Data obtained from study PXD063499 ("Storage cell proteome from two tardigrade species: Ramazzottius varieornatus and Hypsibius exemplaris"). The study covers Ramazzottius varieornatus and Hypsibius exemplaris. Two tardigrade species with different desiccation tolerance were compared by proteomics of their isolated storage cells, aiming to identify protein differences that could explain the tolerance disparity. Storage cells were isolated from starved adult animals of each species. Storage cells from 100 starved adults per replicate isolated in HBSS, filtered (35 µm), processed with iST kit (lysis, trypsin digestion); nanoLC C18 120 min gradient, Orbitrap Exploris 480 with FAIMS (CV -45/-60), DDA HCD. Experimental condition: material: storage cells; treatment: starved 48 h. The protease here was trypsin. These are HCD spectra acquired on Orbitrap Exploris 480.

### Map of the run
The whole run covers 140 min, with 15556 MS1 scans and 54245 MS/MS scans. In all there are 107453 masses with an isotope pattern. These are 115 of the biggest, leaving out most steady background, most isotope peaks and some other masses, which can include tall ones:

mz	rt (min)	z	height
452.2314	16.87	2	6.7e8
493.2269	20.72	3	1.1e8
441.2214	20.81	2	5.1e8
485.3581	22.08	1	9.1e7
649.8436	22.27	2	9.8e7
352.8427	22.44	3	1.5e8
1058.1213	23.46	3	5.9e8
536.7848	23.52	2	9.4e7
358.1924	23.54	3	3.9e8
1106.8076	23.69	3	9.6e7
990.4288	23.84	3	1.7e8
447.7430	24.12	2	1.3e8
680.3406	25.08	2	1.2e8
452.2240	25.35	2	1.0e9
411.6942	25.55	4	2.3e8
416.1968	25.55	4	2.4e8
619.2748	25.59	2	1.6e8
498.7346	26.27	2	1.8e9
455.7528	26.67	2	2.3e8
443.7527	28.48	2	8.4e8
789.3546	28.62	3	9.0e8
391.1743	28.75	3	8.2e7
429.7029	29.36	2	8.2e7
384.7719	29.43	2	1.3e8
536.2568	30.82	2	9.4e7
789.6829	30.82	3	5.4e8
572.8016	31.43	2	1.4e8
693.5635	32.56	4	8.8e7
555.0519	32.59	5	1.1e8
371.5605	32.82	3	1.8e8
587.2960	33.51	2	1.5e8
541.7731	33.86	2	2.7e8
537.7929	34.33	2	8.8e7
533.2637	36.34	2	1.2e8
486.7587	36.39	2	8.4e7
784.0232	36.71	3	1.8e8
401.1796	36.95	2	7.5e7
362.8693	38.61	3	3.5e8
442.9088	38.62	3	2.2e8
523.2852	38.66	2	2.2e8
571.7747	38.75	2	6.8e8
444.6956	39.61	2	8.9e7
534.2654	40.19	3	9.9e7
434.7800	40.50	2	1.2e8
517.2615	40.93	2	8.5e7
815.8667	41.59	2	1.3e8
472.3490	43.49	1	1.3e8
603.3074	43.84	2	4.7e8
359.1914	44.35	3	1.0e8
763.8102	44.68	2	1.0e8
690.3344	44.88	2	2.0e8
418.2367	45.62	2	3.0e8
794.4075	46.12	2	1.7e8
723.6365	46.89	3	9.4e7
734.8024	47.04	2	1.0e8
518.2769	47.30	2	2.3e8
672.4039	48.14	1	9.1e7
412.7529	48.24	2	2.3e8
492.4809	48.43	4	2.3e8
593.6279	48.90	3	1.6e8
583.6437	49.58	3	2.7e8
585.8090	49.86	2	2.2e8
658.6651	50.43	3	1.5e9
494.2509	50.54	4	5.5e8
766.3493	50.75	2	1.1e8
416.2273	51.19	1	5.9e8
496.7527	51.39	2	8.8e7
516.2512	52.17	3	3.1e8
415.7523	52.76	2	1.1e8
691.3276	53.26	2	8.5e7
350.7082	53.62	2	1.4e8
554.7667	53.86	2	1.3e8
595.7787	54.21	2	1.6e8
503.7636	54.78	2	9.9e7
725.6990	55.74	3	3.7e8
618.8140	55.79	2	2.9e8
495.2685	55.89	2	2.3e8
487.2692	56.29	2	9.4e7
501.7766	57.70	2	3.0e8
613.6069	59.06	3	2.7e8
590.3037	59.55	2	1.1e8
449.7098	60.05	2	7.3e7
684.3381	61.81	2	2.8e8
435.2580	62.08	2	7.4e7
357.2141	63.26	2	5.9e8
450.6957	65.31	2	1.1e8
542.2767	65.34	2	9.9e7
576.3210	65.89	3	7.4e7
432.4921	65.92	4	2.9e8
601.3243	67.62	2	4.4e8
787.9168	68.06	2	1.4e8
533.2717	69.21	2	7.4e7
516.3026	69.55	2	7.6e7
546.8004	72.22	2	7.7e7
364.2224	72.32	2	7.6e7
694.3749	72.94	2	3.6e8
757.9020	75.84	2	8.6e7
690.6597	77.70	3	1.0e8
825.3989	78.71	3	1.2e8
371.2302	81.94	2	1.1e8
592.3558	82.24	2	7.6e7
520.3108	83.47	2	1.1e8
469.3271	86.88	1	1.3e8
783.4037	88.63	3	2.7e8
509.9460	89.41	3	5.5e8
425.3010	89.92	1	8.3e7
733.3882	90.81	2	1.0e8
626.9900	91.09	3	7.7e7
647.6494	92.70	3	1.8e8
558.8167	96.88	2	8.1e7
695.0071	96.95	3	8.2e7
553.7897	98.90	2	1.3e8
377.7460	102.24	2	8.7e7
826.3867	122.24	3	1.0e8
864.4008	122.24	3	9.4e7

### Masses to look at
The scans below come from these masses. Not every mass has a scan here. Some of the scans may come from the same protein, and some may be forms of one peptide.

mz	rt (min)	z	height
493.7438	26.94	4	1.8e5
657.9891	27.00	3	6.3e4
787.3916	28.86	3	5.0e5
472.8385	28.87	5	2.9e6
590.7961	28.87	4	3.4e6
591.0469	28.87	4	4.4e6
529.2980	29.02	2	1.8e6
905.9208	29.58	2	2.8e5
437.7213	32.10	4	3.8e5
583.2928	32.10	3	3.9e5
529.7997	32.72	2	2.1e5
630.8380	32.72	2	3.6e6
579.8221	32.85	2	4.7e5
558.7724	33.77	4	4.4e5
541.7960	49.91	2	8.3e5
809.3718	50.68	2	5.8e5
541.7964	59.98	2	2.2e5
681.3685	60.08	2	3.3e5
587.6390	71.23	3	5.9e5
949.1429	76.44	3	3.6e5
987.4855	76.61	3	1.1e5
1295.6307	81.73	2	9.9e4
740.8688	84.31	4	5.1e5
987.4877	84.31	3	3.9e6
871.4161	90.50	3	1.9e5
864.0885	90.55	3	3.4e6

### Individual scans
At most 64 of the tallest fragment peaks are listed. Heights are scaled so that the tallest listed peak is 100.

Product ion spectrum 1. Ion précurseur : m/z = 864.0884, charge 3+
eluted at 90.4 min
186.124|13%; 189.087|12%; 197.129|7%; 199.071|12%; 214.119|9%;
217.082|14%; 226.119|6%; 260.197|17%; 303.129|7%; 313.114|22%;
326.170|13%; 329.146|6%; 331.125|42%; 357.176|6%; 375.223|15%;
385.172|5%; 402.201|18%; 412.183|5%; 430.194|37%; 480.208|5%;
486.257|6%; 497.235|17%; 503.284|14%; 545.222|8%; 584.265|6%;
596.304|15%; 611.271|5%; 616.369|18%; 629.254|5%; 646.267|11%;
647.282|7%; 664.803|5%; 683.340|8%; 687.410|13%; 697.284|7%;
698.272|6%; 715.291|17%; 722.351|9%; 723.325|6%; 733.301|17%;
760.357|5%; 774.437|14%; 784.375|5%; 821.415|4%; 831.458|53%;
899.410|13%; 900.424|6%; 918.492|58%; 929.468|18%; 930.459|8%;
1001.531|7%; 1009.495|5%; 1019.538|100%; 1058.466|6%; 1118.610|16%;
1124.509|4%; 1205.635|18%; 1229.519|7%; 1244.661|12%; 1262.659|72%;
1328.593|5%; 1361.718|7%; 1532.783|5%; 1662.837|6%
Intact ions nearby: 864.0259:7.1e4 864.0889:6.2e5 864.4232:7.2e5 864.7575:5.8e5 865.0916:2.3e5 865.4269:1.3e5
Labelled peaks: 260.197 y2 +LK, 375.223 y3 +D, 503.284 y4 +Q, 616.369 y5 +L, 687.410 y6 +A, 774.437 y7 +S, 831.458 y8 +G, 918.492 y9 +S, 1019.538 y10 +T, 1118.610 y11 +V, 1205.635 y12 +S, 1262.659 y13 +G, 1361.718 y14 +V, 1532.783 y16 +GN, 217.082 b2 +DT, 331.125 b3 +N, 430.194 b4 +V, 545.222 b5 +D, 646.267 b6 +T, 733.301 b7 +S, 1058.466 b10 +PVE, 1229.519 b12 +GN, 1328.593 b13 +V, 486.257 y4-NH3, 1001.531 y10-H2O, 1244.661 y13-H2O, 199.071 b2-H2O, 313.114 b3-H2O, 412.183 b4-H2O, 715.291 b7-H2O, 189.087 a2, 303.129 a3, 402.201 a4, 186.124 int(NV-CO), 197.129 int(PV), 214.119 int(NV), 326.170 int(PVE), 329.146 int(NVD), 357.176 int(LQD), 497.235 int(PVEGN), 596.304 int(PVEGNV)
Call: DTNVDTSPVEGNVGSVTSGSALQDLK
Assignment confidence: 0.99
Source protein: Uncharacterized protein (RvY_04858-1, A0A1D1UT19)

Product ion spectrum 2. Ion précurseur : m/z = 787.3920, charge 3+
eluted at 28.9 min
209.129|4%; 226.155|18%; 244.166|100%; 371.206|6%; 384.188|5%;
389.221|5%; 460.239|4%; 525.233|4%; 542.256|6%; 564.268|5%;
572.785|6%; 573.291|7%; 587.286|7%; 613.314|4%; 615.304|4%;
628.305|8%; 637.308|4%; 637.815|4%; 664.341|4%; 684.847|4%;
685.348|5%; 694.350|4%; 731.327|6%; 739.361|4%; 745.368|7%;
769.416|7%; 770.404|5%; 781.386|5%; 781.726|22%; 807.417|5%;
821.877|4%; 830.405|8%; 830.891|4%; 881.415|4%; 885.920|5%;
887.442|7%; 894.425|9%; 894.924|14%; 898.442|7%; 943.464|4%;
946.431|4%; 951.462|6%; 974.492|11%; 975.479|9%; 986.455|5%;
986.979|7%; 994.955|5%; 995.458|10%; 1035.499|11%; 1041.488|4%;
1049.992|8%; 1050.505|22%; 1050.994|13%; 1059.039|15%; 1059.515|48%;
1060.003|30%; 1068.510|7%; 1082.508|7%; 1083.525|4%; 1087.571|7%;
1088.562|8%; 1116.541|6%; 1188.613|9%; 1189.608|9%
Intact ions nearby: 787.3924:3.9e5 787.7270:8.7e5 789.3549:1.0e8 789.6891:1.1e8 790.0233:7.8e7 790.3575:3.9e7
Labelled peaks: 244.166 y2 +PK, 460.239 y4 +TD, 887.442 y9, 974.492 y10 +S, 1087.571 y11 +I, 1188.613 y12 +T, 1116.541 y21²⁺, 226.155 b2 +KP, 389.221 b3 +Y, 613.314 b5 +SH, 898.442 b8 +GVE, 1035.499 b9 +H, 637.308 b11²⁺ +HT, 894.425 b17²⁺, 685.348 y6-NH3, 1059.515 y20-NH3²⁺, 209.129 b2-NH3, 371.206 b3-H2O, 881.415 b8-NH3, 628.305 b11-H2O²⁺, 684.847 b12-H2O²⁺, 885.920 b17-NH3²⁺, 1049.992 b20-H2O²⁺, 1050.505 b20-NH3²⁺, 781.386 prec-H2O³⁺, 781.726 prec-NH3³⁺, 637.815 b11²⁺ isotope, 894.924 b17²⁺ isotope, 1189.608 y12 isotope
Call: KPYSHGVEHHTISGGAEITDPK
Assignment confidence: 0.99
Source protein: Uncharacterized protein (RvY_04858-1, A0A1D1UT19)

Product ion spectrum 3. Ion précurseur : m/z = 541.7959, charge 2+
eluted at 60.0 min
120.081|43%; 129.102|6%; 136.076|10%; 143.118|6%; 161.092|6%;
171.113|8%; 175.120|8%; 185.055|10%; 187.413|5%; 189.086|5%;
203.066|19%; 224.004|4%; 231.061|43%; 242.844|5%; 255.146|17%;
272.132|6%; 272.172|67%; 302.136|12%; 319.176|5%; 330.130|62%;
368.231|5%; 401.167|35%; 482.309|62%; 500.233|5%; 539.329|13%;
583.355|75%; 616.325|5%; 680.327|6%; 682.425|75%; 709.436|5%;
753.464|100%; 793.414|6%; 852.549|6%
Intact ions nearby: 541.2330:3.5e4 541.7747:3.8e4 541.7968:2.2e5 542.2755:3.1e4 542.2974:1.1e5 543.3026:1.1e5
Labelled peaks: 175.120 y1 +R, 272.172 y2 +P, 482.309 y4 +PL, 583.355 y5 +T, 682.425 y6 +V, 753.464 y7 +A, 231.061 b2 +DD, 330.130 b3 +V, 401.167 b4 +A, 500.233 b5 +V, 255.146 y2-NH3, 368.231 y3-NH3, 680.327 b7-H2O, 793.414 b8-H2O, 203.066 a2, 302.136 a3, 143.118 int(VA-CO), 171.113 int(VA)
Call: DDVAVTPLPR
Assignment confidence: 0.99
Source protein: Uncharacterized protein (RvY_04858-1, A0A1D1UT19)

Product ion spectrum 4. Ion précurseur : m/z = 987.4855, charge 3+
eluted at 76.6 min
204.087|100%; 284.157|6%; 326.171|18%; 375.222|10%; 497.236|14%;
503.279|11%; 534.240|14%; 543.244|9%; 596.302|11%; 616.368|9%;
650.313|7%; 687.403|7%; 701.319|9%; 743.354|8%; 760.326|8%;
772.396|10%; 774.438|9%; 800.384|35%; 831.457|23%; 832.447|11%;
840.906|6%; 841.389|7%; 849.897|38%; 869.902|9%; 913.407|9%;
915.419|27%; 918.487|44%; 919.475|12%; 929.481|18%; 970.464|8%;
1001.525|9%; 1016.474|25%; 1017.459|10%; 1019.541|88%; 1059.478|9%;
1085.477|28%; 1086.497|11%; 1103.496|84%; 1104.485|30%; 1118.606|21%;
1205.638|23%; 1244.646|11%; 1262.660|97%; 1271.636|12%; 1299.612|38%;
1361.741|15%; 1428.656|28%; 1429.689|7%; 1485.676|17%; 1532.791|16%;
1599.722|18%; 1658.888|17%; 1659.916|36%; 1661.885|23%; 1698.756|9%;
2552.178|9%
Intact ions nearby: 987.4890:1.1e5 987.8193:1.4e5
Compared with scan 1, the neutral mass is about 370.19 Da heavier. Shared peaks include that scan's y8, y9, y10, y11, y12, y13, y14 and y16. Moved by the same mass: scan 1's b3 to 701.319 (b6 here), b4 to 800.384 (b7 here), b5 to 915.419 (b8 here), b6 to 1016.474 (b9 here), b7 to 1103.496 (b10 here).
Labelled peaks: 375.222 y3 +DLK, 503.279 y4 +Q, 616.368 y5 +L, 687.403 y6 +A, 774.438 y7 +S, 831.457 y8 +G, 918.487 y9 +S, 1019.541 y10 +T, 1118.606 y11 +V, 1205.638 y12 +S, 1262.660 y13 +G, 1361.741 y14 +V, 1532.791 y16 +GN, 929.481 y19²⁺ +PVE, 701.319 b6, 800.384 b7 +V, 915.419 b8 +D, 1016.474 b9 +T, 1103.496 b10 +S, 1299.612 b12 +PV, 650.313 b12²⁺, 1428.656 b13 +E, 1485.676 b14 +G, 743.354 b14²⁺, 1599.722 b15 +N, 849.897 b16²⁺ +V, 1001.525 y10-H2O, 1244.646 y13-H2O, 1085.477 b10-H2O, 543.244 b10-H2O²⁺, 840.906 b16-H2O²⁺, 841.389 b16-NH3²⁺, 869.902 b17-NH3²⁺, 913.407 b18-NH3²⁺, 772.396 a7, 326.171 int(PVE), 497.236 int(PVEGN), 596.302 int(PVEGNV)
Call: DVRDTNVDTSPVEGNVGSVTSGSALQDLK
Assignment confidence: 0.99
Source protein: Uncharacterized protein (RvY_04858-1, A0A1D1UT19)

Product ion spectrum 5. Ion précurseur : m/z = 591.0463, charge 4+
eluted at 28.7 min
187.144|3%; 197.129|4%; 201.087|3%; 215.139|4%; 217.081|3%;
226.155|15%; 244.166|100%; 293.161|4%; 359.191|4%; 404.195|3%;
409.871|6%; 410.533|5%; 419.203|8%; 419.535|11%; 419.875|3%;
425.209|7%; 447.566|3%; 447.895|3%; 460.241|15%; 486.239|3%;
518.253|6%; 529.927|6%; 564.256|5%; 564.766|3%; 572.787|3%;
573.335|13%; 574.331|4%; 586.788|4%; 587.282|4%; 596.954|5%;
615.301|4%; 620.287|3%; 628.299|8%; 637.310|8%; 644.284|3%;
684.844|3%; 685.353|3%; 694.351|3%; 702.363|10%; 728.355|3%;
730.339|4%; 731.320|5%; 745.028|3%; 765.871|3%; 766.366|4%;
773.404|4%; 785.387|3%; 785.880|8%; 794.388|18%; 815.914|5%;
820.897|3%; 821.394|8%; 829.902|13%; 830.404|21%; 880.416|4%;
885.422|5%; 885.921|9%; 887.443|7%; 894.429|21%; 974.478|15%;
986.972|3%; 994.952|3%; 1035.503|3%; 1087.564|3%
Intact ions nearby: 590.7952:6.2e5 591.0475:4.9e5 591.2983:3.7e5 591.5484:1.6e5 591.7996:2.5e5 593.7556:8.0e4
Labelled peaks: 244.166 y2 +PK, 359.191 y3 +D, 460.241 y4 +T, 573.335 y5 +I, 702.363 y6 +E, 773.404 y7 +A, 887.443 y9 +GG, 974.478 y10 +S, 1087.564 y11 +I, 226.155 b2 +KP, 1035.503 b9, 518.253 b9²⁺, 586.788 b10²⁺ +H, 637.310 b11²⁺ +T, 425.209 b11³⁺, 765.871 b14²⁺ +ISG, 794.388 b15²⁺ +G, 529.927 b15³⁺, 829.902 b16²⁺ +A, 894.429 b17²⁺ +E, 685.353 y6-NH3, 628.299 b11-H2O²⁺, 684.844 b12-H2O²⁺, 728.355 b13-H2O²⁺, 785.387 b15-H2O²⁺, 785.880 b15-NH3²⁺, 820.897 b16-H2O²⁺, 821.394 b16-NH3²⁺, 885.422 b17-H2O²⁺, 885.921 b17-NH3²⁺, 187.144 int(TI-CO), 197.129 int(TI-H2O), 201.087 int(AE), 215.139 int(TI), 217.081 int(TD), 766.366 b14²⁺ isotope, 830.404 b16²⁺ isotope
Call: KPYSHGVEHHTISGGAEITDPK selected as M+1
Assignment confidence: 0.99
Source protein: Uncharacterized protein (RvY_04858-1, A0A1D1UT19)

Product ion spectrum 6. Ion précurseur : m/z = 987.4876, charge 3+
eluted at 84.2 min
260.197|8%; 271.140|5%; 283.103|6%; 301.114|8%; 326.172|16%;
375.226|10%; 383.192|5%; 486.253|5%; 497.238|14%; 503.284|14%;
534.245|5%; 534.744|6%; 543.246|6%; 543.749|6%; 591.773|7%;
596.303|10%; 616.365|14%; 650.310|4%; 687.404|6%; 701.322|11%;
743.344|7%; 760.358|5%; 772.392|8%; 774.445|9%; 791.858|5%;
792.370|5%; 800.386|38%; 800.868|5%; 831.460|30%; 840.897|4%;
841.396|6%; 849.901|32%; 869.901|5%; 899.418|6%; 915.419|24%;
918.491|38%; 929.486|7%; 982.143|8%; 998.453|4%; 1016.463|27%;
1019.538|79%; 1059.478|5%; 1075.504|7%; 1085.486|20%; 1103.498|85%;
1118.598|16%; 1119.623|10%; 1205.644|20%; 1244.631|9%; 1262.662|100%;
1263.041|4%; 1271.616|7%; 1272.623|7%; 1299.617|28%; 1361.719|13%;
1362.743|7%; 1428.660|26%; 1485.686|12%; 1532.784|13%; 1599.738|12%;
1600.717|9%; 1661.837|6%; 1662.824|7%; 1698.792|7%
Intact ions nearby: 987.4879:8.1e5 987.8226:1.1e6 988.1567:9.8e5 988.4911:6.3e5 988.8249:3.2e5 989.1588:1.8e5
Same precursor as scan 4, but 8 min later. The peaks in common include that scan's y9, y10, y11, y12, y13, y14, y16 and y19²⁺.
Labelled peaks: 260.197 y2 +LK, 375.226 y3 +D, 503.284 y4 +Q, 616.365 y5 +L, 687.404 y6 +A, 774.445 y7 +S, 831.460 y8 +G, 918.491 y9 +S, 1019.538 y10 +T, 1118.598 y11 +V, 1205.644 y12 +S, 1262.662 y13 +G, 1361.719 y14 +V, 1532.784 y16 +GN, 1661.837 y17 +E, 929.486 y19²⁺ +PV, 701.322 b6, 800.386 b7 +V, 915.419 b8 +D, 1016.463 b9 +T, 1103.498 b10 +S, 1299.617 b12 +PV, 650.310 b12²⁺, 1428.660 b13 +E, 1485.686 b14 +G, 743.344 b14²⁺, 1599.738 b15 +N, 1698.792 b16 +V, 849.901 b16²⁺, 486.253 y4-NH3, 1244.631 y13-H2O, 998.453 b9-H2O, 1085.486 b10-H2O, 543.246 b10-H2O²⁺, 591.773 b11-H2O²⁺, 791.858 b15-NH3²⁺, 840.897 b16-H2O²⁺, 841.396 b16-NH3²⁺, 869.901 b17-NH3²⁺, 772.392 a7, 1075.504 a10, 1271.616 a12, 271.140 int(GNV), 283.103 int(EGN-H2O), 301.114 int(EGN), 326.172 int(PVE), 383.192 int(PVEG), 497.238 int(PVEGN), 596.303 int(PVEGNV), 543.749 b10-H2O²⁺ isotope, 1272.623 a12 isotope
Call: DVRDTNVDTSPVEGNVGSVTSGSALQDLK
Assignment confidence: 0.99
Source protein: Uncharacterized protein (RvY_04858-1, A0A1D1UT19)

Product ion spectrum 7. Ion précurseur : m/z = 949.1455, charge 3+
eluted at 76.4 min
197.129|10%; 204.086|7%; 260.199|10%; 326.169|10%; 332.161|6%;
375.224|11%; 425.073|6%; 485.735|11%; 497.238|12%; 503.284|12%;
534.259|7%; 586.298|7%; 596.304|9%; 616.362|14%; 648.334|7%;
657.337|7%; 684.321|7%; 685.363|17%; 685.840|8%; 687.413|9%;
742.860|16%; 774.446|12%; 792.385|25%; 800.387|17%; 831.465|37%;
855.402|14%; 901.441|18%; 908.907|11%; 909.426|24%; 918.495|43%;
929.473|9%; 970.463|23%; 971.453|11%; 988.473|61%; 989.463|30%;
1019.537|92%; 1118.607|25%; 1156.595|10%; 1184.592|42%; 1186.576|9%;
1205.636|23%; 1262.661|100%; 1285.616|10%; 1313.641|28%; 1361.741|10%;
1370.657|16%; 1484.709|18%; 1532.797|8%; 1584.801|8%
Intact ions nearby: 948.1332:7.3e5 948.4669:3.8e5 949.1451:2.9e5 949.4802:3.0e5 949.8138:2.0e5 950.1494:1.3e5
Against scan 4, this peptide measures about 115.02 Da lighter. Shared peaks include that scan's y9, y10, y11, y12, y13, y14, y16 and y19²⁺. Moved by the same mass: that scan's b6 to 586.298 (b5 here), b7 to 685.363 (b6 here), b8 to 800.387 (b7 here), b9 to 901.441 (b8 here), b10 to 988.473 (b9 here).
Labelled peaks: 260.199 y2 +LK, 375.224 y3 +D, 503.284 y4 +Q, 616.362 y5 +L, 687.413 y6 +A, 774.446 y7 +S, 831.465 y8 +G, 918.495 y9 +S, 1019.537 y10 +T, 1118.607 y11 +V, 1205.636 y12 +S, 1262.661 y13 +G, 1361.741 y14 +V, 1532.797 y16 +GN, 929.473 y19²⁺ +PVE, 586.298 b5, 685.363 b6 +V, 800.387 b7 +D, 901.441 b8 +T, 988.473 b9 +S, 1184.592 b11 +PV, 1313.641 b12 +E, 1370.657 b13 +G, 685.840 b13²⁺, 1484.709 b14 +N, 742.860 b14²⁺, 792.385 b15²⁺ +V, 970.463 b9-H2O, 971.453 b9-NH3, 485.735 b9-H2O²⁺, 534.259 b10-H2O²⁺, 855.402 b17-H2O²⁺, 1156.595 a11, 197.129 int(PV), 497.238 int(PVEGN), 596.304 int(PVEGNV)
Call: VRDTNVDTSPVEGNVGSVTSGSALQDLK
Assignment confidence: 0.99
Source protein: Uncharacterized protein (RvY_04858-1, A0A1D1UT19)

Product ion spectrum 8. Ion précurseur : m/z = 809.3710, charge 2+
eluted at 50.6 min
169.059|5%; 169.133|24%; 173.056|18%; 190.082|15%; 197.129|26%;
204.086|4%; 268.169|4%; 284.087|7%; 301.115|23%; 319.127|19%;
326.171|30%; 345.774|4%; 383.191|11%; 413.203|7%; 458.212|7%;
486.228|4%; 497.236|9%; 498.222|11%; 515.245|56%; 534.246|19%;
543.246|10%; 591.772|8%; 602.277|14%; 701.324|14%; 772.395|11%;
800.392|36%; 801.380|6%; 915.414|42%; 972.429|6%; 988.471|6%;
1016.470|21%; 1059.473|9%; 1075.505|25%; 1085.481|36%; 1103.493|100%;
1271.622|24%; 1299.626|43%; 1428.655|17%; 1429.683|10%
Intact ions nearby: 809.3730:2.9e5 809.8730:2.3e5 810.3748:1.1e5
Compared with scan 4, this peptide measures about 1342.71 Da lighter. Recurring here: scan 4's b6, b7, b8, b9, b10, b12 and b13. Moved by the same mass: that scan's y16 to 190.082 (y2 here).
Labelled peaks: 190.082 y2 +GN, 319.127 y3 +E, 515.245 y5 +PV, 602.277 y6 +S, 486.228 b4, 701.324 b6 +TN, 800.392 b7 +V, 915.414 b8 +D, 458.212 b8²⁺, 1016.470 b9 +T, 1103.493 b10 +S, 1299.626 b12 +PV, 1428.655 b13 +E, 173.056 y2-NH3, 301.115 y3-H2O, 497.236 y5-H2O, 498.222 y5-NH3, 1085.481 b10-H2O, 543.246 b10-H2O²⁺, 591.772 b11-H2O²⁺, 772.395 a7, 988.471 a9, 1075.505 a10, 1271.622 a12, 169.133 int(PV-CO), 197.129 int(PV), 326.171 int(PVE), 383.191 int(PVEG), 413.203 int(SPVE)
Call: DVRDTNVDTSPVEGN
Assignment confidence: 0.99
Source protein: Uncharacterized protein (RvY_04858-1, A0A1D1UT19)

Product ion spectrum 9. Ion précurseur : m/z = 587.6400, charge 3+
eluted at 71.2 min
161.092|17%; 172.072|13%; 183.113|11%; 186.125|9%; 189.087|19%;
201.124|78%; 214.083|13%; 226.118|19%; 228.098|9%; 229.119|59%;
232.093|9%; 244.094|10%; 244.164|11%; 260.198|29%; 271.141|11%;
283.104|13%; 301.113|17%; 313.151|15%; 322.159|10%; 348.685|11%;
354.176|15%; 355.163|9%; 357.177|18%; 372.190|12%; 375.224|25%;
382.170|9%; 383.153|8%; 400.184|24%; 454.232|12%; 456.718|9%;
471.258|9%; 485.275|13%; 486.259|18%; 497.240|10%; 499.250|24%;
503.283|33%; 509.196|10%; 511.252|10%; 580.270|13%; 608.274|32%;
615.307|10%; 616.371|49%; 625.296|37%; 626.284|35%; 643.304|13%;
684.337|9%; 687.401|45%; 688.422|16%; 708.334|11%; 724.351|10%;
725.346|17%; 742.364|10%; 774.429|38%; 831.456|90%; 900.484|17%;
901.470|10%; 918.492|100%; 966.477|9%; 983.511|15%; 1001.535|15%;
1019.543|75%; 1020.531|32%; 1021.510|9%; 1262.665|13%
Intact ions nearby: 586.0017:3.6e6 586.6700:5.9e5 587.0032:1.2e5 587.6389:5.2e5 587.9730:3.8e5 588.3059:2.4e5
Compared with scan 1, the neutral mass is about 829.35 Da lighter. Recurring here: that scan's y4, y5, y6, y7, y8, y9, y10 and y13. Moved by the same mass: scan 1's b10 to 229.119 (b2 here), b12 to 400.184 (b4 here), b13 to 499.250 (b5 here).
Labelled peaks: 260.198 y2 +LK, 375.224 y3 +D, 503.283 y4 +Q, 616.371 y5 +L, 687.401 y6 +A, 774.429 y7 +S, 831.456 y8 +G, 918.492 y9 +S, 1019.543 y10 +T, 1262.665 y13 +GSV, 229.119 b2 +VE, 400.184 b4 +GN, 499.250 b5 +V, 643.304 b7 +GS, 742.364 b8 +V, 485.275 y4-H2O, 486.259 y4-NH3, 900.484 y9-H2O, 901.470 y9-NH3, 1001.535 y10-H2O, 382.170 b4-H2O, 383.153 b4-NH3, 625.296 b7-H2O, 626.284 b7-NH3, 724.351 b8-H2O, 725.346 b8-NH3, 201.124 a2, 372.190 a4, 471.258 a5, 615.307 a7, 161.092 int(TS-CO), 172.072 int(GN), 189.087 int(TS), 214.083 int(SGS-H2O), 232.093 int(SGS), 244.094 int(QD), 271.141 int(GNV), 283.104 int(EGN-H2O), 301.113 int(EGN), 357.177 int(LQD)
Call: VEGNVGSVTSGSALQDLK
Assignment confidence: 0.99
Source protein: Uncharacterized protein (RvY_04858-1, A0A1D1UT19)

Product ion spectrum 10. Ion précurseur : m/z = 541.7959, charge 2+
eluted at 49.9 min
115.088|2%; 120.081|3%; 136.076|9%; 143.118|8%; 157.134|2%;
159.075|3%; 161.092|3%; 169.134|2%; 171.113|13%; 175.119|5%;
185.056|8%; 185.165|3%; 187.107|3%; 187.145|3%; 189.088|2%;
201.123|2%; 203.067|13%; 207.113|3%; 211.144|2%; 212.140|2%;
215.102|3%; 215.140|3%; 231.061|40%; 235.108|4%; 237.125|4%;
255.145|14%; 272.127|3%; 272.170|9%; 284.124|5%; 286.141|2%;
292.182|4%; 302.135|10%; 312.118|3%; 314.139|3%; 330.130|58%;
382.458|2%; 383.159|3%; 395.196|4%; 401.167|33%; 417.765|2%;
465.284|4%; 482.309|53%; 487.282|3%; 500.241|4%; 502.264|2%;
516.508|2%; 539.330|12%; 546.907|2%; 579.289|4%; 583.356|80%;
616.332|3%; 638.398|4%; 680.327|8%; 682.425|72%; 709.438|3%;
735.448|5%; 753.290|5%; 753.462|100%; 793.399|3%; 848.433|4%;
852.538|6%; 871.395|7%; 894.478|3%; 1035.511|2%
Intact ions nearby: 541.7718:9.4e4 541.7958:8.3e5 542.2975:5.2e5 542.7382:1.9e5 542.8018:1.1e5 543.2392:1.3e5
Same precursor as scan 3, but 10 min earlier. The peaks in common include scan 3's b3, b4, y1, y2, y4, y5, y6 and y7.
Labelled peaks: 175.119 y1 +R, 272.170 y2 +P, 482.309 y4 +PL, 583.356 y5 +T, 292.182 y5²⁺, 682.425 y6 +V, 753.462 y7 +A, 852.538 y8 +V, 231.061 b2 +DD, 330.130 b3 +V, 401.167 b4 +A, 255.145 y2-NH3, 465.284 y4-NH3, 735.448 y7-H2O, 417.765 y8-H2O²⁺, 312.118 b3-H2O, 383.159 b4-H2O, 680.327 b7-H2O, 203.067 a2, 302.135 a3, 143.118 int(VA-CO), 171.113 int(VA), 187.107 int(DV-CO), 201.123 int(VT), 211.144 int(PL), 215.102 int(DV), 286.141 int(DVA)
Call: DDVAVTPLPR
Assignment confidence: 0.99
Source protein: Uncharacterized protein (RvY_04858-1, A0A1D1UT19)

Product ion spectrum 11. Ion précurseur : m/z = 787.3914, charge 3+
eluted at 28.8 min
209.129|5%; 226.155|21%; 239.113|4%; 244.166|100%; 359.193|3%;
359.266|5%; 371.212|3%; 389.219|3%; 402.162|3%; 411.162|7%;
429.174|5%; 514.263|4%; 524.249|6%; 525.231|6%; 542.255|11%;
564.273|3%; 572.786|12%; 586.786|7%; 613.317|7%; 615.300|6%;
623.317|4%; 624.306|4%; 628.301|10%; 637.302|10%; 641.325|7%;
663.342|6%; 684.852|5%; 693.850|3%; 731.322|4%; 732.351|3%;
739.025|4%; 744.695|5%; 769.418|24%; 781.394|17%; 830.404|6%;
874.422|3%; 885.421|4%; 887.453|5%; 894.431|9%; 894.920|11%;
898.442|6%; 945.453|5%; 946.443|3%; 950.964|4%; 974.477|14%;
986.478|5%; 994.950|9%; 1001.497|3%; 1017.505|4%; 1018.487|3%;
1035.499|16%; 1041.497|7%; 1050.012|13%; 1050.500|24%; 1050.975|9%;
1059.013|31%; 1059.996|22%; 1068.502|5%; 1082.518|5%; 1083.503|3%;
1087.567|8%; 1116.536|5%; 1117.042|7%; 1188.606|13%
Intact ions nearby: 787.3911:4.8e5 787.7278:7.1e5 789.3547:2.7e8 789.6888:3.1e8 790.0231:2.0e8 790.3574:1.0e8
The same precursor as scan 2 and at about the same time. Shared peaks include that scan's b11²⁺, b17²⁺, y2, y9, y10, y11, y12 and y21²⁺.
Labelled peaks: 244.166 y2 +PK, 359.193 y3 +D, 887.453 y9, 974.477 y10 +S, 1087.567 y11 +I, 1188.606 y12 +T, 663.342 y13²⁺ +H, 874.422 y17²⁺, 986.478 y19²⁺ +SH, 1116.536 y21²⁺ +PY, 744.695 y21³⁺, 226.155 b2 +KP, 389.219 b3 +Y, 613.317 b5 +SH, 898.442 b8 +GVE, 1035.499 b9 +H, 586.786 b10²⁺ +H, 637.302 b11²⁺ +T, 693.850 b12²⁺ +I, 894.431 b17²⁺, 950.964 b18²⁺ +I, 1001.497 b19²⁺ +T, 1059.013 b20²⁺ +D, 209.129 b2-NH3, 371.212 b3-H2O, 1017.505 b9-H2O, 1018.487 b9-NH3, 628.301 b11-H2O²⁺, 684.852 b12-H2O²⁺, 885.421 b17-H2O²⁺, 1050.012 b20-H2O²⁺, 1050.500 b20-NH3²⁺, 781.394 prec-H2O³⁺, 239.113 int(HT), 1117.042 y21²⁺ isotope
Call: KPYSHGVEHHTISGGAEITDPK
Assignment confidence: 0.99
Source protein: Uncharacterized protein (RvY_04858-1, A0A1D1UT19)

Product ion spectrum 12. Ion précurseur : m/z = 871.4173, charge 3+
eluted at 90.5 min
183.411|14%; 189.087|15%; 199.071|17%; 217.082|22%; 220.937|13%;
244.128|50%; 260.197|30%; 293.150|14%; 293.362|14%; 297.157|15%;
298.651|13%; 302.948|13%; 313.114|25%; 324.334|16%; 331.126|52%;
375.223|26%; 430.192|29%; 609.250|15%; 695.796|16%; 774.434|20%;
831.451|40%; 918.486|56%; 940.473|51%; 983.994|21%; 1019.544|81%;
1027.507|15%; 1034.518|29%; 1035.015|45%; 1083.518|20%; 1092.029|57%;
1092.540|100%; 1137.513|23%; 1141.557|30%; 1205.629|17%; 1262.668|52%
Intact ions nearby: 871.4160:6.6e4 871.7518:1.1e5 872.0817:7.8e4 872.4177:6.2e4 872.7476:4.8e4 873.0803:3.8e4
Against scan 1, this peptide measures about 21.99 Da heavier. The peaks in common include scan 1's y2, y3, y7, y8, y9, y10, y12 and y13.
Labelled peaks: 260.197 y2 +LK, 375.223 y3 +D, 774.434 y7, 831.451 y8 +G, 918.486 y9 +S, 1019.544 y10 +T, 1205.629 y12 +SV, 1262.668 y13 +G, 940.473 y19²⁺, 983.994 y20²⁺ +S, 1034.518 y21²⁺ +T, 1092.029 y22²⁺ +D, 1141.557 y23²⁺ +V, 217.082 b2 +DT, 331.126 b3 +N, 430.192 b4 +V, 1083.518 y22-NH3²⁺, 199.071 b2-H2O, 313.114 b3-H2O, 189.087 a2, 244.128 int(VGS), 1035.015 y21²⁺ isotope, 1092.540 y22²⁺ isotope
Call: DTNVDTSPVEGNVGSVTSGSALQDLK + a sodium ion in place of a proton (+21.982 Da) (site open)
Assignment confidence: 0.90
Source protein: Uncharacterized protein (RvY_04858-1, A0A1D1UT19)

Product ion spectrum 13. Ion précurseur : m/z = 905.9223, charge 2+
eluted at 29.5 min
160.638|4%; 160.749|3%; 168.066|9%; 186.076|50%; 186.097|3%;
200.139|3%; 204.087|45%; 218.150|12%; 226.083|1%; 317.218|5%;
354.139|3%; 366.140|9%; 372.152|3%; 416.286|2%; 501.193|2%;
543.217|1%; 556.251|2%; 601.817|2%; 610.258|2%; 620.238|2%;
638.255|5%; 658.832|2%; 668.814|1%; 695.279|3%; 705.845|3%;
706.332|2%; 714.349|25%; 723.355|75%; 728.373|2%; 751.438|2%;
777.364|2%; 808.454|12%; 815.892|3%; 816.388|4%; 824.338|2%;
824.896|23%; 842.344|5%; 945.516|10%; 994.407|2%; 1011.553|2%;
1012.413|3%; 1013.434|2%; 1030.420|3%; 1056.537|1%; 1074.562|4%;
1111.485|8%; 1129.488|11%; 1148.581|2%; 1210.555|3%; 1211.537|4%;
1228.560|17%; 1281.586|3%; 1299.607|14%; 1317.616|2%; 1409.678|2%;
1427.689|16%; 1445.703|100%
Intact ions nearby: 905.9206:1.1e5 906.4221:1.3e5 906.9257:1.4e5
Labelled peaks: 218.150 y2 +AK, 317.218 y3 +V, 416.286 y4 +V, 751.438 y7 +FST, 808.454 y8 +G, 945.516 y9 +H, 1074.562 y10 +E, 601.817 y11²⁺ +Q, 658.832 y12²⁺ +N, 372.152 b3 +ENQ, 501.193 b4 +E, 638.255 b5 +H, 695.279 b6 +G, 842.344 b7 +F, 1030.420 b9 +ST, 1129.488 b10 +V, 1228.560 b11 +V, 1299.607 b12 +A, 200.139 y2-H2O, 1056.537 y10-H2O, 226.083 b2-H2O, 354.139 b3-H2O, 620.238 b5-H2O, 824.338 b7-H2O, 1012.413 b9-H2O, 1111.485 b10-H2O, 556.251 b10-H2O²⁺, 1210.555 b11-H2O, 1211.537 b11-NH3, 1281.586 b12-H2O, 610.258 a5, 168.066 HexNAc-2H2O, 186.076 HexNAc-H2O, 204.087 HexNAc, 366.140 HexHexNAc, 723.355 Y0²⁺, 824.896 Y1²⁺, 1445.703 Y0
Call: ENQEHGFSTVVAK and O-linked sugar of composition HexNAc1Hex1 (+365.132 Da), position not fixed by the fragments
Assignment confidence: 0.90
Source protein: Uncharacterized protein (RvY_04858-1, A0A1D1UT19)

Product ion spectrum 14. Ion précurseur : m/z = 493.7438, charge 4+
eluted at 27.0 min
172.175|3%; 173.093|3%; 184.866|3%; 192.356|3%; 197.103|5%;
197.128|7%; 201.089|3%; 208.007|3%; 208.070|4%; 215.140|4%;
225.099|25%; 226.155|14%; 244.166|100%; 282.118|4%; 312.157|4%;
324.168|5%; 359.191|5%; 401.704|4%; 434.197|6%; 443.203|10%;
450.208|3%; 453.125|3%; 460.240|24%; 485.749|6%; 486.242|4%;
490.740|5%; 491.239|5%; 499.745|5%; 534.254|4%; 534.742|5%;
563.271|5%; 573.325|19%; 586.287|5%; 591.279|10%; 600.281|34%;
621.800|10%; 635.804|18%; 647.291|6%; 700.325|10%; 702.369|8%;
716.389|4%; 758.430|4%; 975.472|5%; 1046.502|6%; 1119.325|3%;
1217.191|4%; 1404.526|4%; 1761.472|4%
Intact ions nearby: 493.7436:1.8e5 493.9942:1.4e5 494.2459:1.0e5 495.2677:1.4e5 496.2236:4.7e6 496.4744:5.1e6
Against scan 11, this peptide measures about 388.21 Da lighter. Recurring here: scan 11's y2 and y3. Moved by the same mass, divided by the ion's charge: that scan's b9 to 647.291 (b6 here), b11²⁺ to 443.203 (b8²⁺ here), b12²⁺ to 499.745 (b9²⁺ here), b17²⁺ to 700.325 (b14²⁺ here).
Labelled peaks: 244.166 y2 +PK, 359.191 y3 +D, 460.240 y4 +T, 573.325 y5 +I, 702.369 y6 +E, 225.099 b2 +SH, 282.118 b3 +G, 647.291 b6 +VEH, 443.203 b8²⁺ +HT, 499.745 b9²⁺ +I, 600.281 b12²⁺ +SGG, 635.804 b13²⁺ +A, 700.325 b14²⁺ +E, 226.155 y2-H2O, 434.197 b8-H2O²⁺, 490.740 b9-H2O²⁺, 534.254 b10-H2O²⁺, 591.279 b12-H2O²⁺, 197.103 a2, 173.093 int(AE-CO), 197.128 int(TI-H2O), 201.089 int(AE), 215.140 int(TI), 491.239 b9-H2O²⁺ isotope
Call: SHGVEHHTISGGAEITDPK
Assignment confidence: 0.99
Source protein: Uncharacterized protein (RvY_04858-1, A0A1D1UT19)

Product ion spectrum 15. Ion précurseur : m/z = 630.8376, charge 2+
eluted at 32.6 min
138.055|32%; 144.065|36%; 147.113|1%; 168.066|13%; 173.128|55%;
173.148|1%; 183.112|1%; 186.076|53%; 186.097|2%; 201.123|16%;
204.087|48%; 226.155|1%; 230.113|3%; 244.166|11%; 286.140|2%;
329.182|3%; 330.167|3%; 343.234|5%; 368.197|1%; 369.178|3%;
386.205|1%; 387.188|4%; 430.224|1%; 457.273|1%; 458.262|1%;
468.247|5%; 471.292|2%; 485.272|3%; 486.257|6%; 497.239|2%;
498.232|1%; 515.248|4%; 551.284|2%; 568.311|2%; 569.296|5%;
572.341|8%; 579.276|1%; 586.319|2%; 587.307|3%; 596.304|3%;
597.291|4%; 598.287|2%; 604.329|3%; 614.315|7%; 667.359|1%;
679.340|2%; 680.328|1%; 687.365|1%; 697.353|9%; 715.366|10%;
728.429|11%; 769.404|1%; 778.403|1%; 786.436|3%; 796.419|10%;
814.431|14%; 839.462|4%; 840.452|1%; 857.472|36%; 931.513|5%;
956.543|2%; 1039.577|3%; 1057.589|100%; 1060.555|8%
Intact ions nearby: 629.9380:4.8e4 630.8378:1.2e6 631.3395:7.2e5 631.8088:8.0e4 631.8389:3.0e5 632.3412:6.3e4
Labelled peaks: 147.113 y1 +K, 244.166 y2 +P, 343.234 y3 +V, 471.292 y4 +Q, 572.341 y5 +T, 728.429 y7 +GV, 857.472 y8 +E, 956.543 y9 +V, 201.123 b2 +TV, 330.167 b3 +E, 387.188 b4 +G, 486.257 b5 +V, 587.307 b6 +T, 715.366 b7 +Q, 814.431 b8 +V, 226.155 y2-H2O, 839.462 y8-H2O, 840.452 y8-NH3, 183.112 b2-H2O, 369.178 b4-H2O, 468.247 b5-H2O, 569.296 b6-H2O, 697.353 b7-H2O, 796.419 b8-H2O, 173.128 a2, 458.262 a5, 687.365 a7, 786.436 a8, 138.055 HexNAc fragment, 144.065 HexNAc fragment, 168.066 HexNAc-2H2O, 186.076 HexNAc-H2O, 204.087 HexNAc, 1057.589 Y0, 230.113 int(TQ), 286.140 int(VEG), 329.182 int(VTQ), 386.205 int(GVTQ)
Call: TVEGVTQVPK with O-linked sugar of composition HexNAc1 (+203.079 Da); the site is not settled
Assignment confidence: 0.90
Source protein: Uncharacterized protein (RvY_04858-1, A0A1D1UT19)

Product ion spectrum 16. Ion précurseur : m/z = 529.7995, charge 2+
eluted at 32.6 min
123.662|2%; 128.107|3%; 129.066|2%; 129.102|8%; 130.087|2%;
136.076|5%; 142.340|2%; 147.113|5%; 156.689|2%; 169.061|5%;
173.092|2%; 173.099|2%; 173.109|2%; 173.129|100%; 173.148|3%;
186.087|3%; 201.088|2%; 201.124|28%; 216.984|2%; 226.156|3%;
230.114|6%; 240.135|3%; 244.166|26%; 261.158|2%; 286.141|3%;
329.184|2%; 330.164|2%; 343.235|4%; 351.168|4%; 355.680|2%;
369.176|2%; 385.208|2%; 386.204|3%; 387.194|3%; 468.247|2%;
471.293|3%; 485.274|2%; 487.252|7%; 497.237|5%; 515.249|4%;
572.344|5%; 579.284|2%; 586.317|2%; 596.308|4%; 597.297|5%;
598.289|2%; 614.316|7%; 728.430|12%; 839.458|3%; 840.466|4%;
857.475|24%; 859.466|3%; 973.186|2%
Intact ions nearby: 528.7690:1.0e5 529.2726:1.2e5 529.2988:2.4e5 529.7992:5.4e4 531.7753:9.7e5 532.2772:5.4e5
Labelled peaks: 147.113 y1 +K, 244.166 y2 +P, 343.235 y3 +V, 471.293 y4 +Q, 572.344 y5 +T, 728.430 y7 +GV, 857.475 y8 +E, 201.124 b2 +TV, 330.164 b3 +E, 129.102 y1-H2O, 130.087 y1-NH3, 226.156 y2-H2O, 839.458 y8-H2O, 369.176 b4-H2O, 468.247 b5-H2O, 173.129 a2, 230.114 int(TQ), 286.141 int(VEG), 329.184 int(VTQ), 385.208 int(VEGV), 386.204 int(GVTQ), 840.466 y8-H2O isotope
Call: TVEGVTQVPK selected as M+1
Assignment confidence: 0.99
Source protein: Uncharacterized protein (RvY_04858-1, A0A1D1UT19)

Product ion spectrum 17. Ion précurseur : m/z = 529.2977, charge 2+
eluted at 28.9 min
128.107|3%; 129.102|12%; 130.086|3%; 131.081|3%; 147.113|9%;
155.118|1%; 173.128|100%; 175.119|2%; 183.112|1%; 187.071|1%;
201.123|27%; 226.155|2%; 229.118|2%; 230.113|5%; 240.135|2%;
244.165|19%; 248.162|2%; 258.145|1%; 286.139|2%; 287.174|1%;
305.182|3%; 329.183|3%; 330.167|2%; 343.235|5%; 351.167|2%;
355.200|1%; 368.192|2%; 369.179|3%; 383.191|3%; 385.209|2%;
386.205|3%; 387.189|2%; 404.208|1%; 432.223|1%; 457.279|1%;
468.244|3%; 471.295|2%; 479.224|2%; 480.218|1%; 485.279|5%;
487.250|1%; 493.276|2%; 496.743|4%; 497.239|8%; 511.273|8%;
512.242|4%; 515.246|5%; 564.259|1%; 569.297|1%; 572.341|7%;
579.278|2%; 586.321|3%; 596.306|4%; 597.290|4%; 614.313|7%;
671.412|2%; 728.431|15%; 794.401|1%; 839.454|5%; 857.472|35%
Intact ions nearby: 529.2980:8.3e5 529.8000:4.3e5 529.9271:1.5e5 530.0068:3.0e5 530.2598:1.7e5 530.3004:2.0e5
Labelled peaks: 147.113 y1 +K, 244.165 y2 +P, 343.235 y3 +V, 471.295 y4 +Q, 572.341 y5 +T, 671.412 y6 +V, 728.431 y7 +G, 857.472 y8 +E, 201.123 b2 +TV, 330.167 b3 +E, 387.189 b4 +G, 129.102 y1-H2O, 130.086 y1-NH3, 226.155 y2-H2O, 183.112 b2-H2O, 369.179 b4-H2O, 468.244 b5-H2O, 569.297 b6-H2O, 173.128 a2, 187.071 int(EG), 229.118 int(VE), 230.113 int(TQ), 240.135 int(GVT-H2O), 258.145 int(GVT), 286.139 int(VEG), 329.183 int(VTQ), 385.209 int(VEGV), 386.205 int(GVTQ)
Call: TVEGVTQVPK
Assignment confidence: 0.99
Source protein: Uncharacterized protein (RvY_04858-1, A0A1D1UT19)

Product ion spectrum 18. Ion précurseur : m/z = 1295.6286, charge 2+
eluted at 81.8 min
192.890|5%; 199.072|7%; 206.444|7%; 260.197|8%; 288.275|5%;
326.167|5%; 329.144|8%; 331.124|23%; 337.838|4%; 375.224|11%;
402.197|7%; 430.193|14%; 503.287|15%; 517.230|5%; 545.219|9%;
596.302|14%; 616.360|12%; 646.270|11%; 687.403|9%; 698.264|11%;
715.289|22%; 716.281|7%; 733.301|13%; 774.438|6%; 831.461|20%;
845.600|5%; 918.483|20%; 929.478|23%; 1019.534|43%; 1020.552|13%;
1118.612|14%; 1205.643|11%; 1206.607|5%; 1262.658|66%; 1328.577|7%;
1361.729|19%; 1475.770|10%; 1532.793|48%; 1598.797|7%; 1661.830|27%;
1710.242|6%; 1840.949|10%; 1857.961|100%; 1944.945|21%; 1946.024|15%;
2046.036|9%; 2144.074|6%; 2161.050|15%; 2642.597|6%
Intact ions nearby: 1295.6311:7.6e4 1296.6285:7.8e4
The same neutral mass as scan 1, in a different charge state, but 9 min earlier. The peaks in common include that scan's y8, y9, y10, y11, y12, y13, y14 and y16.
Labelled peaks: 260.197 y2 +LK, 375.224 y3 +D, 503.287 y4 +Q, 616.360 y5 +L, 687.403 y6 +A, 774.438 y7 +S, 831.461 y8 +G, 918.483 y9 +S, 1019.534 y10 +T, 1118.612 y11 +V, 1205.643 y12 +S, 1262.658 y13 +G, 1361.729 y14 +V, 1475.770 y15 +N, 1532.793 y16 +G, 1661.830 y17 +E, 1857.961 y19 +PV, 929.478 y19²⁺, 2046.036 y21 +TS, 2161.050 y22 +D, 331.124 b3 +DTN, 430.193 b4 +V, 545.219 b5 +D, 646.270 b6 +T, 733.301 b7 +S, 1328.577 b13, 1840.949 y19-NH3, 199.072 b2-H2O, 715.289 b7-H2O, 716.281 b7-NH3, 402.197 a4, 329.144 int(NVD), 596.302 int(PVEGNV)
Call: DTNVDTSPVEGNVGSVTSGSALQDLK
Assignment confidence: 0.99
Source protein: Uncharacterized protein (RvY_04858-1, A0A1D1UT19)

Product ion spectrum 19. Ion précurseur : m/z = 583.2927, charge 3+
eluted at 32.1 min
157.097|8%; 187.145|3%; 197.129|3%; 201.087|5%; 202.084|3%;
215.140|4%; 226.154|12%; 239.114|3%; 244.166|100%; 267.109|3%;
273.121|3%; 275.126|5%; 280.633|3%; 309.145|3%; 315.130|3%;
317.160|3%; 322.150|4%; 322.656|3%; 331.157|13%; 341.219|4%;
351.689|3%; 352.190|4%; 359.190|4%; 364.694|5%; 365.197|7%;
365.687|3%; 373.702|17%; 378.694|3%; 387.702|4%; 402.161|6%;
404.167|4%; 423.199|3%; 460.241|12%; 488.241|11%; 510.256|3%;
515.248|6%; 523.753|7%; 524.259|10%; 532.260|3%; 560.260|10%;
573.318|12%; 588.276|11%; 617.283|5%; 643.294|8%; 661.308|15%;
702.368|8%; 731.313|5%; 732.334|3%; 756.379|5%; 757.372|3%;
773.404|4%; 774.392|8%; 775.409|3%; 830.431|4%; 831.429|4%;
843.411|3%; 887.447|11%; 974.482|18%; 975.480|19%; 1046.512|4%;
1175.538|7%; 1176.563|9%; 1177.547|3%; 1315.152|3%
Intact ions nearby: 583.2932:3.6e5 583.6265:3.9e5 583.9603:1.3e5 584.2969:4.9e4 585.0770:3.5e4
Against scan 14, this peptide measures about 224.09 Da lighter. Shared peaks include scan 14's y2, y3, y4, y5 and y6. Moved by the same mass, divided by the ion's charge: that scan's b6 to 423.199 (b4 here), b8²⁺ to 331.157 (b6²⁺ here), b9²⁺ to 387.702 (b7²⁺ here), b12²⁺ to 488.241 (b10²⁺ here), b13²⁺ to 523.753 (b11²⁺ here).
Labelled peaks: 244.166 y2 +PK, 359.190 y3 +D, 460.241 y4 +T, 573.318 y5 +I, 702.368 y6 +E, 351.689 y6²⁺, 773.404 y7 +A, 830.431 y8 +G, 887.447 y9 +G, 974.482 y10 +S, 157.097 b2 +GV, 423.199 b4 +EH, 560.260 b5 +H, 280.633 b5²⁺, 661.308 b6 +T, 331.157 b6²⁺, 774.392 b7 +I, 387.702 b7²⁺, 975.480 b10 +SGG, 488.241 b10²⁺, 1046.512 b11 +A, 523.753 b11²⁺, 1175.538 b12 +E, 588.276 b12²⁺, 226.154 y2-H2O, 643.294 b6-H2O, 322.150 b6-H2O²⁺, 756.379 b7-H2O, 378.694 b7-H2O²⁺, 843.411 b8-H2O, 532.260 a5, 187.145 int(TI-CO), 197.129 int(TI-H2O), 201.087 int(AE), 202.084 int(SGG), 215.140 int(TI), 239.114 int(HT), 267.109 int(EH), 273.121 int(SGGA), 275.126 int(HH), 315.130 int(GGAE), 404.167 int(EHH), 524.259 b11²⁺ isotope, 831.429 y8 isotope
Call: GVEHHTISGGAEITDPK
Assignment confidence: 0.99
Source protein: Uncharacterized protein (RvY_04858-1, A0A1D1UT19)

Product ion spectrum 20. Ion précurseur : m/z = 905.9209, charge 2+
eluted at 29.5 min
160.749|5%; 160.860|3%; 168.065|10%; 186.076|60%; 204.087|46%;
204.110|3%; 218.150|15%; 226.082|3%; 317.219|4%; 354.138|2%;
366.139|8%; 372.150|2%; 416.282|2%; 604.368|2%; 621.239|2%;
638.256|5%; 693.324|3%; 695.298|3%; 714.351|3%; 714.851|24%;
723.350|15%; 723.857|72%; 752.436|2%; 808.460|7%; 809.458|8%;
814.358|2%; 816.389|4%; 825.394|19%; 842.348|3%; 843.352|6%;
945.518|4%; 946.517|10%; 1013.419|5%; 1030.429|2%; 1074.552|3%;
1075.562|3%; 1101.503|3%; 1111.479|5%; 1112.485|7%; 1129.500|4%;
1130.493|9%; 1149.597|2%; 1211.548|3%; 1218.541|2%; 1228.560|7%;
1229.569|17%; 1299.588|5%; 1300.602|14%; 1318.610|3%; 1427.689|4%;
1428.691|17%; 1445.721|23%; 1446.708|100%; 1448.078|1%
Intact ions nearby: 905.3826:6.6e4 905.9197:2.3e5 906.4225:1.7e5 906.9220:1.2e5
Labelled peaks: 218.150 y2 +AK, 317.219 y3 +V, 416.282 y4 +V, 604.368 y6 +ST, 808.460 y8 +GF, 945.518 y9 +H, 1074.552 y10 +E, 372.150 b3 +ENQ, 638.256 b5 +EH, 842.348 b7 +GF, 1030.429 b9 +ST, 1129.500 b10 +V, 1228.560 b11 +V, 1299.588 b12 +A, 226.082 b2-H2O, 354.138 b3-H2O, 621.239 b5-NH3, 1111.479 b10-H2O, 1112.485 b10-NH3, 1211.548 b11-NH3, 1101.503 a10, 168.065 HexNAc-2H2O, 186.076 HexNAc-H2O, 204.087 HexNAc, 366.139 HexHexNAc, 723.350 Y0²⁺, 1445.721 Y0, 1075.562 y10 isotope
Call: ENQEHGFSTVVAK plus O-linked sugar of composition HexNAc1Hex1 (+365.132 Da), site not determined
Assignment confidence: 0.90
Source protein: Uncharacterized protein (RvY_04858-1, A0A1D1UT19)

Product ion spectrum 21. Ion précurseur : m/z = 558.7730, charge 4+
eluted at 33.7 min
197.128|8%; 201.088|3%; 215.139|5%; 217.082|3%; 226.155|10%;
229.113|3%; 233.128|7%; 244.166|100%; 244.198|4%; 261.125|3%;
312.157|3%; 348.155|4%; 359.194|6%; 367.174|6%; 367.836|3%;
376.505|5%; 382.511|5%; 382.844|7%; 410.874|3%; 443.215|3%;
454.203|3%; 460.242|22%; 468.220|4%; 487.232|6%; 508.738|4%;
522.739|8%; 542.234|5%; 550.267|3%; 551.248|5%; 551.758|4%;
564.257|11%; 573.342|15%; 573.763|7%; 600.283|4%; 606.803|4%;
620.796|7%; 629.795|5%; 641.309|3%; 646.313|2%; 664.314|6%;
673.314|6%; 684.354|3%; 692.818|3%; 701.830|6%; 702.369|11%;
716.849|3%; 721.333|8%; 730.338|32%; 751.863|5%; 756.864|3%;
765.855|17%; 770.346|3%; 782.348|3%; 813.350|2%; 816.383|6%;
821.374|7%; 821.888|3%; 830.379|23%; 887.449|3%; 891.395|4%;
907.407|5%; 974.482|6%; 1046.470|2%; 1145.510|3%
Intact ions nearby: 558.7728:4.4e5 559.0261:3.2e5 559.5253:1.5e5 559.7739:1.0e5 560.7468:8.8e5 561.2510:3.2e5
Against scan 11, the neutral mass is about 128.09 Da lighter. Recurring here: scan 11's y2, y3, y9 and y10. Shifted by that mass, divided by the ion's charge: scan 11's b3 to 261.125 (b2 here), b8 to 770.346 (b7 here), b9 to 907.407 (b8 here), b10²⁺ to 522.739 (b9²⁺ here), b12²⁺ to 629.795 (b11²⁺ here).
Labelled peaks: 244.166 y2 +PK, 359.194 y3 +D, 460.242 y4 +T, 702.369 y6 +EI, 887.449 y9 +GGA, 974.482 y10 +S, 261.125 b2 +PY, 348.155 b3 +S, 542.234 b5 +HG, 641.309 b6 +V, 770.346 b7 +E, 907.407 b8 +H, 454.203 b8²⁺, 522.739 b9²⁺ +H, 1145.510 b10 +T, 382.511 b10³⁺, 629.795 b11²⁺ +I, 673.314 b12²⁺ +S, 701.830 b13²⁺ +G, 468.220 b13³⁺, 730.338 b14²⁺ +G, 487.232 b14³⁺, 765.855 b15²⁺ +A, 830.379 b16²⁺ +E, 226.155 y2-H2O, 443.215 y4-NH3, 684.354 y6-H2O, 564.257 b10-H2O²⁺, 620.796 b11-H2O²⁺, 664.314 b12-H2O²⁺, 692.818 b13-H2O²⁺, 721.333 b14-H2O²⁺, 756.864 b15-H2O²⁺, 821.374 b16-H2O²⁺, 233.128 a2, 197.128 int(TI-H2O), 201.088 int(AE), 215.139 int(TI), 217.082 int(TD), 382.844 b10³⁺ isotope
Call: PYSHGVEHHTISGGAEITDPK
Assignment confidence: 0.99
Source protein: Uncharacterized protein (RvY_04858-1, A0A1D1UT19)

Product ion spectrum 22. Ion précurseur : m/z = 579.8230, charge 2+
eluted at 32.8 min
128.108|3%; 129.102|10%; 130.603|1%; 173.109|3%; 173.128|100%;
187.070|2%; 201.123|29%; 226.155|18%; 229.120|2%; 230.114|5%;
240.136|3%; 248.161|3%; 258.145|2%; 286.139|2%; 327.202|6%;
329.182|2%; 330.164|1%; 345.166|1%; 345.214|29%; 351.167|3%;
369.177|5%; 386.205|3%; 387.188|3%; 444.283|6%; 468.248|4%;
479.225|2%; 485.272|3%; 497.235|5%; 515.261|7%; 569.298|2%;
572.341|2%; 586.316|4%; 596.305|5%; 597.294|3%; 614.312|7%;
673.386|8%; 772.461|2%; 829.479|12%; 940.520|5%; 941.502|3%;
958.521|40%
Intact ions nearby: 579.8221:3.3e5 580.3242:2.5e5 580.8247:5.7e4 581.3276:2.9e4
Compared with scan 17, the neutral mass is about 101.05 Da heavier. Shared peaks include that scan's b2, b3 and b4. Moved by the same mass: that scan's y1 to 248.161 (y2 here), y2 to 345.214 (y3 here), y3 to 444.283 (y4 here), y4 to 572.341 (y5 here), y5 to 673.386 (y6 here).
Labelled peaks: 248.161 y2 +KT, 345.214 y3 +P, 444.283 y4 +V, 572.341 y5 +Q, 673.386 y6 +T, 772.461 y7 +V, 829.479 y8 +G, 958.521 y9 +E, 201.123 b2 +TV, 330.164 b3 +E, 387.188 b4 +G, 327.202 y3-H2O, 941.502 y9-NH3, 369.177 b4-H2O, 468.248 b5-H2O, 569.298 b6-H2O, 173.128 a2, 187.070 int(EG), 226.155 int(PK), 229.120 int(VE), 230.114 int(TQ), 240.136 int(GVT-H2O), 258.145 int(GVT), 286.139 int(VEG), 329.182 int(VTQ), 386.205 int(GVTQ)
Call: TVEGVTQVPKT
Assignment confidence: 0.99
Source protein: Uncharacterized protein (RvY_04858-1, A0A1D1UT19)

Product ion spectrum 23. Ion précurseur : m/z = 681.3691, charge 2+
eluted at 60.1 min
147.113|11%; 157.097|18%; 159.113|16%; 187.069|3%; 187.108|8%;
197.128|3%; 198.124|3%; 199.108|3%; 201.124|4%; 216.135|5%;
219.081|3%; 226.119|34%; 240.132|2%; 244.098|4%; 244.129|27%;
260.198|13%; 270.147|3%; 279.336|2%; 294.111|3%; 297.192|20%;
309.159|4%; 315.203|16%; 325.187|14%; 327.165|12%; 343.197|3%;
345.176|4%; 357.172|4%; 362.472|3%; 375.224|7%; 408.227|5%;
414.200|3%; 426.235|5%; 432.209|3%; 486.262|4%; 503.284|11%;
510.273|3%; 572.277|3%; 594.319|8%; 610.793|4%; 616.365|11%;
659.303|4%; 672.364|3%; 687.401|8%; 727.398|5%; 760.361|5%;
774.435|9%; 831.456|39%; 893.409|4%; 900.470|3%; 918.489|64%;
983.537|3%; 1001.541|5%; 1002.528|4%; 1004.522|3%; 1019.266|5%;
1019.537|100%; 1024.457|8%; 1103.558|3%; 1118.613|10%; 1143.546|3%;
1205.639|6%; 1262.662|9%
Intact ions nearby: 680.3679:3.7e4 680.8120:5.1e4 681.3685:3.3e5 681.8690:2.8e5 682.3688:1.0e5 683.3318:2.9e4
Compared with scan 9, this peptide measures about 399.17 Da lighter. The peaks in common include scan 9's y4, y5, y6, y7, y8, y9, y10 and y13. Shifted by that mass: scan 9's b7 to 244.129 (b3 here), b8 to 343.197 (b4 here).
Labelled peaks: 147.113 y1 +K, 260.198 y2 +L, 375.224 y3 +D, 503.284 y4 +Q, 616.365 y5 +L, 687.401 y6 +A, 774.435 y7 +S, 831.456 y8 +G, 918.489 y9 +S, 1019.537 y10 +T, 510.273 y10²⁺, 1118.613 y11 +V, 1205.639 y12 +S, 1262.662 y13 +G, 157.097 b2 +VG, 244.129 b3 +S, 343.197 b4 +V, 900.470 y9-H2O, 594.319 y12-H2O²⁺, 226.119 b3-H2O, 325.187 b4-H2O, 426.235 b5-H2O, 216.135 a3, 315.203 a4, 672.364 prec-H2O²⁺, 159.113 int(SV-CO), 187.108 int(SV), 201.124 int(VT), 345.176 int(GSVT)
Call: VGSVTSGSALQDLK
Assignment confidence: 0.99
Source protein: Uncharacterized protein (RvY_04858-1, A0A1D1UT19)

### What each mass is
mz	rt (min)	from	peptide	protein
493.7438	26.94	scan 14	SHGVEHHTISGGAEITDPK	Uncharacterized protein (A0A1D1UT19)
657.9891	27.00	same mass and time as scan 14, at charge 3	SHGVEHHTISGGAEITDPK	Uncharacterized protein (A0A1D1UT19)
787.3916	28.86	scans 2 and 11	KPYSHGVEHHTISGGAEITDPK	Uncharacterized protein (A0A1D1UT19)
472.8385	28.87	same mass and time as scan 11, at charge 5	KPYSHGVEHHTISGGAEITDPK	Uncharacterized protein (A0A1D1UT19)
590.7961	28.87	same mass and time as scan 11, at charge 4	KPYSHGVEHHTISGGAEITDPK	Uncharacterized protein (A0A1D1UT19)
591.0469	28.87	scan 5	KPYSHGVEHHTISGGAEITDPK selected as M+1	Uncharacterized protein (A0A1D1UT19)
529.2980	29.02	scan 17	TVEGVTQVPK	Uncharacterized protein (A0A1D1UT19)
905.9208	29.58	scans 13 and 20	ENQEHGFSTVVAK + O-linked sugar of composition HexNAc1Hex1 (+365.132 Da) (site open)	Uncharacterized protein (A0A1D1UT19)
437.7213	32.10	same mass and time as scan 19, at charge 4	GVEHHTISGGAEITDPK	Uncharacterized protein (A0A1D1UT19)
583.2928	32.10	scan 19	GVEHHTISGGAEITDPK	Uncharacterized protein (A0A1D1UT19)
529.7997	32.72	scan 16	TVEGVTQVPK selected as M+1	Uncharacterized protein (A0A1D1UT19)
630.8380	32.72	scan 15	TVEGVTQVPK with O-linked sugar of composition HexNAc1 (+203.079 Da); the site is not settled	Uncharacterized protein (A0A1D1UT19)
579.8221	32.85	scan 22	TVEGVTQVPKT	Uncharacterized protein (A0A1D1UT19)
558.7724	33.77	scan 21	PYSHGVEHHTISGGAEITDPK	Uncharacterized protein (A0A1D1UT19)
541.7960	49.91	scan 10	DDVAVTPLPR	Uncharacterized protein (A0A1D1UT19)
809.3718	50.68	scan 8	DVRDTNVDTSPVEGN	Uncharacterized protein (A0A1D1UT19)
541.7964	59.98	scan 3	DDVAVTPLPR	Uncharacterized protein (A0A1D1UT19)
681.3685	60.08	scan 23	VGSVTSGSALQDLK	Uncharacterized protein (A0A1D1UT19)
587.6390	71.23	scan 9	VEGNVGSVTSGSALQDLK	Uncharacterized protein (A0A1D1UT19)
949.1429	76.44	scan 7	VRDTNVDTSPVEGNVGSVTSGSALQDLK	Uncharacterized protein (A0A1D1UT19)
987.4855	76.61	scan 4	DVRDTNVDTSPVEGNVGSVTSGSALQDLK	Uncharacterized protein (A0A1D1UT19)
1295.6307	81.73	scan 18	DTNVDTSPVEGNVGSVTSGSALQDLK	Uncharacterized protein (A0A1D1UT19)
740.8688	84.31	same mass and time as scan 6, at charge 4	DVRDTNVDTSPVEGNVGSVTSGSALQDLK	Uncharacterized protein (A0A1D1UT19)
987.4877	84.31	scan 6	DVRDTNVDTSPVEGNVGSVTSGSALQDLK	Uncharacterized protein (A0A1D1UT19)
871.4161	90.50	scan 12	DTNVDTSPVEGNVGSVTSGSALQDLK + a sodium ion in place of a proton (+21.982 Da) (site open)	Uncharacterized protein (A0A1D1UT19)
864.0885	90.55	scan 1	DTNVDTSPVEGNVGSVTSGSALQDLK	Uncharacterized protein (A0A1D1UT19)

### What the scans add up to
- Scans 1, 2, 3, 4, 5, 6, 7, 8, 9, 10, 11, 12, 13, 14, 15, 16, 17, 18, 19, 20, 21, 22 and 23: 14 peptides of Uncharacterized protein (RvY_04858-1, A0A1D1UT19). These scans cover residues 54-63, 67-79, 146-167, 220-230 and 233-261 of its 953 residues.